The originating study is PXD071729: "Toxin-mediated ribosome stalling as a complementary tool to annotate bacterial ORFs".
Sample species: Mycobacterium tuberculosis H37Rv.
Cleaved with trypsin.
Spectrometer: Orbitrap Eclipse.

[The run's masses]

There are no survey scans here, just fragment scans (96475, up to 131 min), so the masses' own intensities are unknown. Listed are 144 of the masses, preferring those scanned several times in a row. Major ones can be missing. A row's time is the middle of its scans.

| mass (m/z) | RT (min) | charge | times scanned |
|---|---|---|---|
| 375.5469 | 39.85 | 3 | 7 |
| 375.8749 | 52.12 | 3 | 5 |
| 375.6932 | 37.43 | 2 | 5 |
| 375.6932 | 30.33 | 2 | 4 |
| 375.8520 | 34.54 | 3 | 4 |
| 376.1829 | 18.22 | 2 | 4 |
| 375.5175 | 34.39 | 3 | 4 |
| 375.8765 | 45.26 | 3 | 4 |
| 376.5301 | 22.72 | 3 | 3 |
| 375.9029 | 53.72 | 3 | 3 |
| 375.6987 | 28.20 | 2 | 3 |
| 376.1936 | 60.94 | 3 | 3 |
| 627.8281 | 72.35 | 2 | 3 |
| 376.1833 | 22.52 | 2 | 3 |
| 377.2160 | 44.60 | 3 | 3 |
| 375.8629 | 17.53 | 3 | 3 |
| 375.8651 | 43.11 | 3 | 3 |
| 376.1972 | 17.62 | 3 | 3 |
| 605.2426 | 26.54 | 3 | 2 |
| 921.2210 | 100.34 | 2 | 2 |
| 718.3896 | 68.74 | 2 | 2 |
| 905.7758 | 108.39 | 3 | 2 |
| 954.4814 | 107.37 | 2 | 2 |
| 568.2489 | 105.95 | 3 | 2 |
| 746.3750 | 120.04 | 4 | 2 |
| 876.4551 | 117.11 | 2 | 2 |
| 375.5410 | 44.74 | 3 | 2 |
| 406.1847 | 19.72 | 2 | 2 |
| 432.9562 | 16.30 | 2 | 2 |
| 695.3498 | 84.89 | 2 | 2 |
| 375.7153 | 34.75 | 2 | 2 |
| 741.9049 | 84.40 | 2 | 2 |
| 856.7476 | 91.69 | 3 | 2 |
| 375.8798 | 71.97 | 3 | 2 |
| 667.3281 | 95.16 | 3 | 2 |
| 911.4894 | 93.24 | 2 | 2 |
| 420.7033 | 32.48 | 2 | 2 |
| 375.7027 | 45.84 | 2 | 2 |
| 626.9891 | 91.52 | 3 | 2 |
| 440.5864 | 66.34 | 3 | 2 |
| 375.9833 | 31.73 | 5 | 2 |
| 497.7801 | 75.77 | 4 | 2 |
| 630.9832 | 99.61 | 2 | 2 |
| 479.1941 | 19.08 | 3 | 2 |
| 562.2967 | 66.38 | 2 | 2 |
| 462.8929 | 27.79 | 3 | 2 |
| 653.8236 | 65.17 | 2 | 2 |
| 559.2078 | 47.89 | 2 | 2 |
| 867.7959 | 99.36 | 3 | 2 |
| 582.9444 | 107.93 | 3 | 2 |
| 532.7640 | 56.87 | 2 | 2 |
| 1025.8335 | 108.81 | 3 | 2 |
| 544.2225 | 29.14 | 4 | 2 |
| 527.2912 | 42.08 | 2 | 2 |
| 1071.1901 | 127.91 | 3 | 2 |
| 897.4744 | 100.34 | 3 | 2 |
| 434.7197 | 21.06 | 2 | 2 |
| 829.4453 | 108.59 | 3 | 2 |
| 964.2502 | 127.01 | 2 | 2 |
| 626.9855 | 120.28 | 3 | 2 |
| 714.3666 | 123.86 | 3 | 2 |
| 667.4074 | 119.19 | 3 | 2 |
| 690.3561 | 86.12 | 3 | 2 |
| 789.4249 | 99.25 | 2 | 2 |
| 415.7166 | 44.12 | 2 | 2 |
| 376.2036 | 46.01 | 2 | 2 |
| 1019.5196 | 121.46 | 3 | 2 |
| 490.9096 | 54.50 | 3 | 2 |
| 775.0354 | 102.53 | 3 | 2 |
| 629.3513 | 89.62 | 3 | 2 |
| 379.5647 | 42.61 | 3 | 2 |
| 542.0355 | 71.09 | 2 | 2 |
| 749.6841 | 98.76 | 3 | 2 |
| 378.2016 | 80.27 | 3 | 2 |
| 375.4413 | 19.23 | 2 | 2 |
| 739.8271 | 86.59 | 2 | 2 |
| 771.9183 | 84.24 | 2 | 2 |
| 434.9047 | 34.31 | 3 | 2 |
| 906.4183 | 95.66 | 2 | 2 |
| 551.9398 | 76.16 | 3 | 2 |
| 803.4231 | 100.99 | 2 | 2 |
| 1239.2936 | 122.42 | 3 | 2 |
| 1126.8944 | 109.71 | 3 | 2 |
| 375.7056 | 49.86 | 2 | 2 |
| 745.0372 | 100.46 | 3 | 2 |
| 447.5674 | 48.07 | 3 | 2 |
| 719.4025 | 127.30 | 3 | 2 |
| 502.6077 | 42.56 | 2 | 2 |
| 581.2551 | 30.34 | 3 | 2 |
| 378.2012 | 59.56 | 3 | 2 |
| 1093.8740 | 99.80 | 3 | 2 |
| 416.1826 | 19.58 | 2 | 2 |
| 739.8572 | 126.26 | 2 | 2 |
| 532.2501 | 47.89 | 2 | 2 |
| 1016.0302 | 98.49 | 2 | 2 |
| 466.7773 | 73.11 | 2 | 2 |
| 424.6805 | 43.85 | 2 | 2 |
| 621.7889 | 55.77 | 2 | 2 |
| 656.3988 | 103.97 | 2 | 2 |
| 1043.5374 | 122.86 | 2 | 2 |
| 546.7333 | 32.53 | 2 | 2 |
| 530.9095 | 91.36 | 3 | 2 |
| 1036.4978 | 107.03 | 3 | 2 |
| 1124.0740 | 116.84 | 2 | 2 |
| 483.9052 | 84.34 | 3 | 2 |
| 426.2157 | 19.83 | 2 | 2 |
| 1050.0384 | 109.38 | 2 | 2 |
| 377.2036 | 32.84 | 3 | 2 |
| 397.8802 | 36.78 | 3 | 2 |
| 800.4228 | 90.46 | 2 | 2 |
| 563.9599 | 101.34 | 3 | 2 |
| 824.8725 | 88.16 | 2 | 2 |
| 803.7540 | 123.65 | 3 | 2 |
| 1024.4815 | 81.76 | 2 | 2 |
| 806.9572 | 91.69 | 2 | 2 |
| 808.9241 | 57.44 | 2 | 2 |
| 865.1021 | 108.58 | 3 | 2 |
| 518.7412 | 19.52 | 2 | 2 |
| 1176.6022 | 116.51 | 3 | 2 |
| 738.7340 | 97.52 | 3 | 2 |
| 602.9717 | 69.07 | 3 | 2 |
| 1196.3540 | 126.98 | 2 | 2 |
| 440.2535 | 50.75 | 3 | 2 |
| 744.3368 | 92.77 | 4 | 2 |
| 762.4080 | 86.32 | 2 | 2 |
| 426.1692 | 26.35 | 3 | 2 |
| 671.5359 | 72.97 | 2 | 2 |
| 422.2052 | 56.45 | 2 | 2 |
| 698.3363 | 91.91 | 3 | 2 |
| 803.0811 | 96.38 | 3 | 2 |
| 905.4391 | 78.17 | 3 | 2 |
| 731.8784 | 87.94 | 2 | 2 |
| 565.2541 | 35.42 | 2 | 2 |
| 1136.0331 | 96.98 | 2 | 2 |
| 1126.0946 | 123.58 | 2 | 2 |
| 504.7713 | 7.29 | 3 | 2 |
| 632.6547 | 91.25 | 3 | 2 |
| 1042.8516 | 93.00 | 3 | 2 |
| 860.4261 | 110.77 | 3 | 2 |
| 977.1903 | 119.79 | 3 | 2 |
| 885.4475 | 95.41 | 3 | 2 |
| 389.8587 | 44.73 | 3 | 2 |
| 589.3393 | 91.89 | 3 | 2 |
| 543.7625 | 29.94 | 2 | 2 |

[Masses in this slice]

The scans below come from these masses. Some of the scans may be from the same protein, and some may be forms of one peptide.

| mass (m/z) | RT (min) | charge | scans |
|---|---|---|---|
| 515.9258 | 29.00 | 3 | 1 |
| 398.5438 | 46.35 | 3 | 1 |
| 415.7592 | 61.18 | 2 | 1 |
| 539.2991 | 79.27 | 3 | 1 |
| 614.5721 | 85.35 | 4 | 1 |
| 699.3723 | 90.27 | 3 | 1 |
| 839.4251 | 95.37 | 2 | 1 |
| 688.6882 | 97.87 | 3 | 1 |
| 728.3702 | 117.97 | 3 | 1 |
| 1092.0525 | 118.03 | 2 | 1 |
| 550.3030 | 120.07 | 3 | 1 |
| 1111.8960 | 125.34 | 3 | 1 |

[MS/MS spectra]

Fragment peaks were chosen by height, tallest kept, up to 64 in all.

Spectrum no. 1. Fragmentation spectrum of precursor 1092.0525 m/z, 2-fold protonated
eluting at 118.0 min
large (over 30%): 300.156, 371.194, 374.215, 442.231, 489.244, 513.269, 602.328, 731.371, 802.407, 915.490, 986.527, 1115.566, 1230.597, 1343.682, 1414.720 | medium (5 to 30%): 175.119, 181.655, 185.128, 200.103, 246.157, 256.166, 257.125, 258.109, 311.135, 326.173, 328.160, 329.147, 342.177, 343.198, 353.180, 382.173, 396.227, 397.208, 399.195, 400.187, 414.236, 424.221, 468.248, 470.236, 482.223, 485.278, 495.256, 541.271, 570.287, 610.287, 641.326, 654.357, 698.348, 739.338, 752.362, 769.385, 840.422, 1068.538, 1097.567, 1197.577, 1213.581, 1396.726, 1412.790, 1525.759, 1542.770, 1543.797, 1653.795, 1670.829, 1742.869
Rank 1: ADLAAAQQALDEALAEIDQAR
Conf.: 99%
From: Uncharacterized protein Rv2229c (Rv2229c, P9WLH3)
Matched peaks: y11 = 1230.597, y12 = 1343.682, y13 = 1414.720, y7 = 802.407, y3 = 374.215, y10 = 1115.566, y9 = 986.527, b5 = 442.231, b4 = 371.194, y8 = 915.490, y6 = 731.371, y5 = 602.328, b3 = 300.156, b6 = 513.269, y4 = 489.244, b9 = 840.422, b8 = 769.385, y14 = 1542.770, b7 = 641.326, a5 = 414.236, y14-NH3 = 1525.759, y1 = 175.119, y10-H2O = 1097.567, y15 = 1670.829, b5-H2O = 424.221, a4 = 343.198, internal QQ = 257.125, b6-H2O = 495.256, internal AQ = 200.103, internal LAA = 256.166, b12 = 1197.577, y2 = 246.157, internal LA = 185.128, internal AQQ = 328.160, b11 = 1068.538, internal AAAQ = 342.177, y11-NH3 = 1213.581, b8-NH3 = 752.362, b4-H2O = 353.180

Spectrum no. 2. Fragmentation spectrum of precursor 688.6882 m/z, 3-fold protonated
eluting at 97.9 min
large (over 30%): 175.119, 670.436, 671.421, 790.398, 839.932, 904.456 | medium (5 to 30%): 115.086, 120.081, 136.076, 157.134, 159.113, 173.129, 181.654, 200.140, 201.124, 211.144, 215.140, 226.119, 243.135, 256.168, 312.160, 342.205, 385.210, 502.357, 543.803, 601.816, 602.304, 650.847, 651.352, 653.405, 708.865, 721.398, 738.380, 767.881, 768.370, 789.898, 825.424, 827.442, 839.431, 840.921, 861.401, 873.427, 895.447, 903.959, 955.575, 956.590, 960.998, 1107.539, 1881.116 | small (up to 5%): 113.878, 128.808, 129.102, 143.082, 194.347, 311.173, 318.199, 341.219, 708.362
Rank 1: AALEVYDVDELGLDRLDR with an M+2 precursor
Conf.: 90%
From: Holliday junction branch migration complex subunit RuvB (ruvB, P9WGW1)
Matched peaks: y13²⁺ 13C = 790.398, y14²⁺ 13C = 839.932, y15²⁺ 13C = 904.456, y1 = 175.119, y13²⁺ = 789.898, y12²⁺ 13C = 708.865, y9²⁺ = 543.803, y11²⁺ 13C = 651.352, y15-NH3²⁺ = 895.447, y14²⁺ = 839.431, imm(Y) = 136.076, y11²⁺ = 650.847, b4 = 385.210, y15²⁺ = 903.959, b3 = 256.168, y7-NH3 = 827.442, a2 = 115.086, internal LEV = 342.205, y12²⁺ = 708.362, b2 = 143.082

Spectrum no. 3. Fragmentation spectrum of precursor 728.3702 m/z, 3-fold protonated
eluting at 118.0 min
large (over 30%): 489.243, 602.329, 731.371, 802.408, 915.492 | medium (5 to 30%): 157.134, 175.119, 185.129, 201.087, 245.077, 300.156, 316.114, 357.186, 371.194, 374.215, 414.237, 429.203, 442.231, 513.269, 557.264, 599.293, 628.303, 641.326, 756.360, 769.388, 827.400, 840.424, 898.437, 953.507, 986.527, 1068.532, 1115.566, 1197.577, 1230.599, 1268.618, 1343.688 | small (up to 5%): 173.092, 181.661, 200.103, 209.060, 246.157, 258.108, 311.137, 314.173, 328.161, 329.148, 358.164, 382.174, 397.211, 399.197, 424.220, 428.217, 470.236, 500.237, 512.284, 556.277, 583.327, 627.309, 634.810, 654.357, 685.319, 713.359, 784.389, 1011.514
The same neutral mass as scan 1, at another charge and at about the same time. Shared peaks include that scan's y5, y6, y7, y8, y9, y10, y11 and y12.
Rank 1: ADLAAAQQALDEALAEIDQAR
Conf.: 99%
From: Uncharacterized protein Rv2229c (Rv2229c, P9WLH3)
Matched peaks: y7 = 802.408, y6 = 731.371, y5 = 602.329, y8 = 915.492, y4 = 489.243, y3 = 374.215, b3 = 300.156, b5 = 442.231, y9 = 986.527, b4 = 371.194, b9 = 840.424, b6 = 513.269, b8 = 769.388, internal DE = 245.077, y11 = 1230.599, b13 = 1268.618, b12 = 1197.577, b10 = 953.507, b7 = 641.326, y10 = 1115.566, b11 = 1068.532, internal LA-CO = 157.134, internal LA = 185.129, internal DEA = 316.114, y1 = 175.119, internal EA = 201.087, y12 = 1343.688, a5 = 414.237, y3-NH3 = 357.186, internal AAQQ = 399.197, y2 = 246.157, y6-H2O = 713.359, internal AQQ = 328.161, internal EAL = 314.173, b5-H2O = 424.220, internal AQ = 200.103, internal LDE = 358.164, internal QALD = 428.217, internal EA-CO = 173.092

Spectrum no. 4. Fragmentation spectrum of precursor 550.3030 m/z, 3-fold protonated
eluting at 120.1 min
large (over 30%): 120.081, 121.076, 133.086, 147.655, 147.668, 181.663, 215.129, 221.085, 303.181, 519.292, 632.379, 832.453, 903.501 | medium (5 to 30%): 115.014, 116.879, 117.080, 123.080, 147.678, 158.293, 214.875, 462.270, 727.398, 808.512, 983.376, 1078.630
Rank 1: TSLAM(ox)IIAAELGSSLR
Conf.: 90%
From: Holliday junction branch migration complex subunit RuvB (ruvB, P9WGW1)
Matched peaks: y5 = 519.292, y6 = 632.379, y8 = 832.453, y9 = 903.501, y4 = 462.270

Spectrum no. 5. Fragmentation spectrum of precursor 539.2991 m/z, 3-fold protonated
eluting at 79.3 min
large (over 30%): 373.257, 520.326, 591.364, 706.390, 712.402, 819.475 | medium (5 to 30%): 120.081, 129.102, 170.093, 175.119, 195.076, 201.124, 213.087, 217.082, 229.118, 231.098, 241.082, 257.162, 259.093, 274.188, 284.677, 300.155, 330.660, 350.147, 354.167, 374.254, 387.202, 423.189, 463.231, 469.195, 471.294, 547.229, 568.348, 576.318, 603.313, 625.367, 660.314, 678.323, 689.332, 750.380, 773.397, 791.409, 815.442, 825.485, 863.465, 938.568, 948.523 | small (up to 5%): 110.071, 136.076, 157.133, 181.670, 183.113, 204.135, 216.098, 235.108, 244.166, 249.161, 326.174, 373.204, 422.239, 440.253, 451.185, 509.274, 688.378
Rank 1: GGTPDHILLSGPPGLGK
Conf.: 99%
From: Holliday junction branch migration complex subunit RuvB (ruvB, P9WGW1)
Matched peaks: y8 = 712.402, y6 = 568.348, y5 = 471.294, y7 = 625.367, y6²⁺ = 284.677, b8-H2O = 773.397, b8 = 791.409, y9 = 825.485, b6-H2O = 547.229, internal PDH = 350.147, b7-H2O = 660.314, b7 = 678.323, y10 = 938.568, internal PDHIL = 576.318, b8-H2O²⁺ = 387.202, b7-H2O²⁺ = 330.660, y1-H2O = 129.102, internal PDHI = 463.231, b3 = 216.098, y2 = 204.135, imm(H) = 110.071, internal PPGLG = 422.239
Probably co-isolated: EELDAFVVR, 2+, precursor 539.28. Ions: y1 = 175.119, b2 = 259.093, y2 = 274.188, y3 = 373.257, y4 = 520.326, y5 = 591.364, y6 = 706.390, y7 = 819.475, y8 = 948.523

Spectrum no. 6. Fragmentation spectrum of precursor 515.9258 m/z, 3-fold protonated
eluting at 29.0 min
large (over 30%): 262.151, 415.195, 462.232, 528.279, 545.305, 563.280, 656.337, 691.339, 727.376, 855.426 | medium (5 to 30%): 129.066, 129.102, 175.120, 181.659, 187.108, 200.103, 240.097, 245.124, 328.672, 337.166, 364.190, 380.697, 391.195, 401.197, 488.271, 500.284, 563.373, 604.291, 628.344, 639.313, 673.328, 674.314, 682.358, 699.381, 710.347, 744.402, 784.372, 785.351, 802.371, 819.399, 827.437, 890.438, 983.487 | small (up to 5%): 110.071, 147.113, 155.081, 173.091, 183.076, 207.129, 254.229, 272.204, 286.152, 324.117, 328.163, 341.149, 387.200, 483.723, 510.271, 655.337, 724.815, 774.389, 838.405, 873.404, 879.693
Rank 1: REELQAQQTAESR
Conf.: 99%
From: Uncharacterized protein Rv2229c (Rv2229c, P9WLH3)
Matched peaks: b5 = 656.337, y6 = 691.339, b4 = 528.279, y5 = 563.280, b6 = 727.376, b3 = 415.195, y4 = 462.232, y2 = 262.151, b7 = 855.426, y6-NH3 = 674.314, a6 = 699.381, y3 = 391.195, y7-NH3 = 802.371, y6-H2O = 673.328, y7 = 819.399, b5²⁺ = 328.672, y8 = 890.438, a5 = 628.344, a4 = 500.284, b6-NH3 = 710.347, b6²⁺ = 364.190, internal QA = 200.103, y1 = 175.120, b5-NH3 = 639.313, y7-H2O²⁺ = 401.197, a7 = 827.437, y2-NH3 = 245.124, b8 = 983.487, y6-H2O²⁺ = 337.166, b7-NH3 = 838.405, internal QAQ = 328.163, y8-NH3 = 873.404, a3 = 387.200, b4-H2O = 510.271, b2 = 286.152, internal TA = 173.091, internal TA-H2O = 155.081

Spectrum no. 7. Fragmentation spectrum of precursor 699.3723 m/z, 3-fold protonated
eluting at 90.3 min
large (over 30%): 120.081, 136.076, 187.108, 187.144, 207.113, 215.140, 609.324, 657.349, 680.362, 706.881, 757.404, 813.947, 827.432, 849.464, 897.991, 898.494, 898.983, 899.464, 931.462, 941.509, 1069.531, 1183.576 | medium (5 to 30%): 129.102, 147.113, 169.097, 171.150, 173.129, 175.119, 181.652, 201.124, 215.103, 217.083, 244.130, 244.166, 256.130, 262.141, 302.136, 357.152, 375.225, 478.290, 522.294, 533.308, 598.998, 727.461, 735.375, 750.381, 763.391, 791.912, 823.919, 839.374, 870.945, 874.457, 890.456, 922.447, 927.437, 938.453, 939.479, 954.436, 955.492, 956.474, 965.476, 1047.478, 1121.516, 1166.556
Rank 1: DVSPALTVGEGDIDVSLRPR
Conf.: 99%
From: Holliday junction branch migration complex subunit RuvB (ruvB, P9WGW1)
Matched peaks: y14²⁺ = 757.404, y17²⁺ 13C = 898.494, y12²⁺ = 657.349, a2 = 187.108, y17²⁺ = 897.991, y18²⁺ = 941.509, y13²⁺ = 706.881, y15²⁺ = 813.947, y16²⁺ = 849.464, y1 = 175.119, y8²⁺ = 478.290, b2 = 215.103, y6 = 727.461, b3 = 302.136, y17³⁺ = 598.998, internal SPA = 256.130

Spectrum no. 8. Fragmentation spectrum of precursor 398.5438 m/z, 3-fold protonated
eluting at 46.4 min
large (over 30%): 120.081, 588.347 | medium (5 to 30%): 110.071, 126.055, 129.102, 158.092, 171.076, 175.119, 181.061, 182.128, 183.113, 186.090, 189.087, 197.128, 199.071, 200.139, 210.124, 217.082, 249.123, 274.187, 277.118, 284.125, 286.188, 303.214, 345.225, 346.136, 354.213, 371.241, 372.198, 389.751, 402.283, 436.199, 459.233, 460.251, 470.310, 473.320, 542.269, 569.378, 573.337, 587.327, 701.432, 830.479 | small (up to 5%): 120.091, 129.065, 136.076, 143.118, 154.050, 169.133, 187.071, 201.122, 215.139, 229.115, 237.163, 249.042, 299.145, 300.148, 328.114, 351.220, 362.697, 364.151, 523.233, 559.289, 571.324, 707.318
Rank 1: FESEIDAVRK
Conf.: 99%
From: Uncharacterized protein Rv2229c (Rv2229c, P9WLH3)
Matched peaks: imm(F) = 120.081, y5 = 588.347, y4 = 473.320, a2 = 249.123, y6 = 701.432, y3 = 402.283, b2 = 277.118, y1-H2O = 129.102, y2 = 303.214, y7 = 830.479, y2-NH3 = 286.188, b3-H2O = 346.136, y5-NH3 = 571.324, y4²⁺ = 237.163, b3 = 364.151, y6²⁺ = 351.220

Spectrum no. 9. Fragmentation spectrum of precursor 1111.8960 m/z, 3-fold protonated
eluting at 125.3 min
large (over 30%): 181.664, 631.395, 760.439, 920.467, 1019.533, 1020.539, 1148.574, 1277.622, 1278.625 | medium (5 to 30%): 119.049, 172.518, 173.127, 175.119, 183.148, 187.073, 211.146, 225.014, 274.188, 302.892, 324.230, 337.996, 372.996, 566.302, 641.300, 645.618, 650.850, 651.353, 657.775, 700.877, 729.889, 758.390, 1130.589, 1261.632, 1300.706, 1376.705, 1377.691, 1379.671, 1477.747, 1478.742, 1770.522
Rank 1: SFGGGPVGVSTLAVAVGEEAATVEEVC(cam)EPFLVR
Conf.: 90%
From: Holliday junction branch migration complex subunit RuvB (ruvB, P9WGW1)
Matched peaks: y10 13C = 1278.625, y10 = 1277.622, y5 = 631.395, y7 = 920.467, y6 = 760.439, y8 13C = 1020.539, y9 = 1148.574, y8 = 1019.533, y1 = 175.119, y12 13C = 1478.742, b9 = 758.390, y12 = 1477.747, b13 = 1130.589, y11 = 1376.705, b15 = 1300.706, b8-H2O = 641.300, y2 = 274.188, internal GE = 187.073

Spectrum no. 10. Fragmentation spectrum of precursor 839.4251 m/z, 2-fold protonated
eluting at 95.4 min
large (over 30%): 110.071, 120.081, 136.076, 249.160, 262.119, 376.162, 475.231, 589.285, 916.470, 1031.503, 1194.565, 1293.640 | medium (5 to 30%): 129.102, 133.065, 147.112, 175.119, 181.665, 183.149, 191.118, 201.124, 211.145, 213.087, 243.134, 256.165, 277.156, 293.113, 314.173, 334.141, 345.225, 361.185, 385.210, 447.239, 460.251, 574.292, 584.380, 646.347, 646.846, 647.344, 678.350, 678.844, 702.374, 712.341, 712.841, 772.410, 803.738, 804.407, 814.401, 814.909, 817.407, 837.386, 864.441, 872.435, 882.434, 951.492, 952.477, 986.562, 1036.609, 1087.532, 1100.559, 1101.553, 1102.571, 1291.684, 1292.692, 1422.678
Rank 1: AALEVYDVDELGLDR
Conf.: 99%
From: Holliday junction branch migration complex subunit RuvB (ruvB, P9WGW1)
Matched peaks: y10 = 1194.565, imm(Y) = 136.076, y9 = 1031.503, y11 = 1293.640, y8 = 916.470, y6 = 702.374, y1 = 175.119, y7 = 817.407, b6 = 647.344, y12 = 1422.678, b3 = 256.165, b4 = 385.210, y4 = 460.251, internal ALE = 314.173

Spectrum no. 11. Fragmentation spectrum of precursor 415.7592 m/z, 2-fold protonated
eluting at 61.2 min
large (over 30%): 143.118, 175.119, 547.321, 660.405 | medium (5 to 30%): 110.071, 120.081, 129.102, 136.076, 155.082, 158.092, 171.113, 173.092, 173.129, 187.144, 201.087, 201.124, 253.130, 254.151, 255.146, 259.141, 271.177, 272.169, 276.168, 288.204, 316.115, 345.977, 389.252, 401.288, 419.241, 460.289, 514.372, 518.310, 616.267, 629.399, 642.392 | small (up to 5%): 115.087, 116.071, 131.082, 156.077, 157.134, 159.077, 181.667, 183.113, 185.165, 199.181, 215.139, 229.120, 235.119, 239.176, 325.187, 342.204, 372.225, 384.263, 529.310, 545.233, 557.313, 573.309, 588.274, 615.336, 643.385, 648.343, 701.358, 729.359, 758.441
Rank 1: AVLSALTR
Conf.: 99%
From: Holliday junction branch migration complex subunit RuvB (ruvB, P9WGW1)
Matched peaks: y6 = 660.405, y5 = 547.321, a2 = 143.118, y1 = 175.119, y4 = 460.289, b2 = 171.113, y2-NH3 = 259.141, internal LS = 201.124, y3 = 389.252, internal LS-CO = 173.129, y1-NH3 = 158.092, y6-H2O = 642.392, y2 = 276.168, internal LT-CO = 187.144, y6-NH3 = 643.385, internal LS-H2O = 183.113, y3-NH3 = 372.225, y5-H2O = 529.310, internal LT = 215.139, internal SA = 159.077, internal SA-CO = 131.082
Probably co-isolated: AEDLLIR, 2+, precursor 415.24. Ions: b2 = 201.087, y2 = 288.204, b3 = 316.115, y3 = 401.288, y4 = 514.372, y5 = 629.399, y6 = 758.441

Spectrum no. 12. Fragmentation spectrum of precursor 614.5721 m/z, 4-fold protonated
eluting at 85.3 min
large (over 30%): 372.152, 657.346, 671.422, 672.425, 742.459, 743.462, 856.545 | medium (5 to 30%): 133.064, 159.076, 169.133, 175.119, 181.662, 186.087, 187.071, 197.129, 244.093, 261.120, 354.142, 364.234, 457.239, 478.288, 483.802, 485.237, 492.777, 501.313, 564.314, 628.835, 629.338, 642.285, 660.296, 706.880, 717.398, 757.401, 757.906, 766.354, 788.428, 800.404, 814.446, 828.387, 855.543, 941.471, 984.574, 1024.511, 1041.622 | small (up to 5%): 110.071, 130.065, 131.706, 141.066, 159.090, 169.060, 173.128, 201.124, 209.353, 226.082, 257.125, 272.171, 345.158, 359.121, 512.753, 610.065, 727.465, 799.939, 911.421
Rank 1: SDRDVSPALTVGEGDIDVSLRPR with an M+1 precursor
Conf.: 99%
From: Holliday junction branch migration complex subunit RuvB (ruvB, P9WGW1)
Matched peaks: y12²⁺ = 657.346, y14²⁺ 13C = 757.906, b8 = 828.387, y14²⁺ = 757.401, y13²⁺ = 706.880, y10²⁺ = 564.314, b6 = 660.296, y6²⁺ = 364.234, y8²⁺ = 478.288, b10-H2O = 1024.511, b9 = 941.471, internal GEG = 244.093, y1 = 175.119, b6-H2O = 642.285, y11²⁺ 13C = 629.338, y11²⁺ = 628.835, y6 = 727.465, b10-H2O²⁺ = 512.753, p-NH3⁴⁺ = 610.065, internal GEG-H2O = 226.082, y2 = 272.171, internal GEGD = 359.121

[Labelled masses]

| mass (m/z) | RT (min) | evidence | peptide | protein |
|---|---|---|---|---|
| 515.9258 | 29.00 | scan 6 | REELQAQQTAESR | Rv2229c |
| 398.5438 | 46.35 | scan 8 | FESEIDAVRK | Rv2229c |
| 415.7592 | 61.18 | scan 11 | AVLSALTR | ruvB |
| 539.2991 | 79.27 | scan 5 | GGTPDHILLSGPPGLGK | ruvB |
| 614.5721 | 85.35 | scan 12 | SDRDVSPALTVGEGDIDVSLRPR with an M+1 precursor | ruvB |
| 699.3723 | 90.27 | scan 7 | DVSPALTVGEGDIDVSLRPR | ruvB |
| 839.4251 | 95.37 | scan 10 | AALEVYDVDELGLDR | ruvB |
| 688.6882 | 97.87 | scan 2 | AALEVYDVDELGLDRLDR with an M+2 precursor | ruvB |
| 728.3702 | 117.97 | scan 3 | ADLAAAQQALDEALAEIDQAR | Rv2229c |
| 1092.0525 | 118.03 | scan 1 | ADLAAAQQALDEALAEIDQAR | Rv2229c |
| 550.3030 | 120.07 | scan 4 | TSLAM(ox)IIAAELGSSLR | ruvB |
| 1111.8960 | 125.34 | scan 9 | SFGGGPVGVSTLAVAVGEEAATVEEVC(cam)EPFLVR | ruvB |

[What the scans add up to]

- Scans 1, 3, 6 and 8: 3 peptides of Uncharacterized protein Rv2229c (Rv2229c, P9WLH3). These scans cover residues 68-77, 124-136 and 143-163 of its 245 residues.
- Scans 2, 4, 5, 7, 9, 10, 11 and 12: 8 peptides of Holliday junction branch migration complex subunit RuvB (ruvB, P9WGW1). These scans cover residues 5-27, 53-85 and 250-308 of its 344 residues.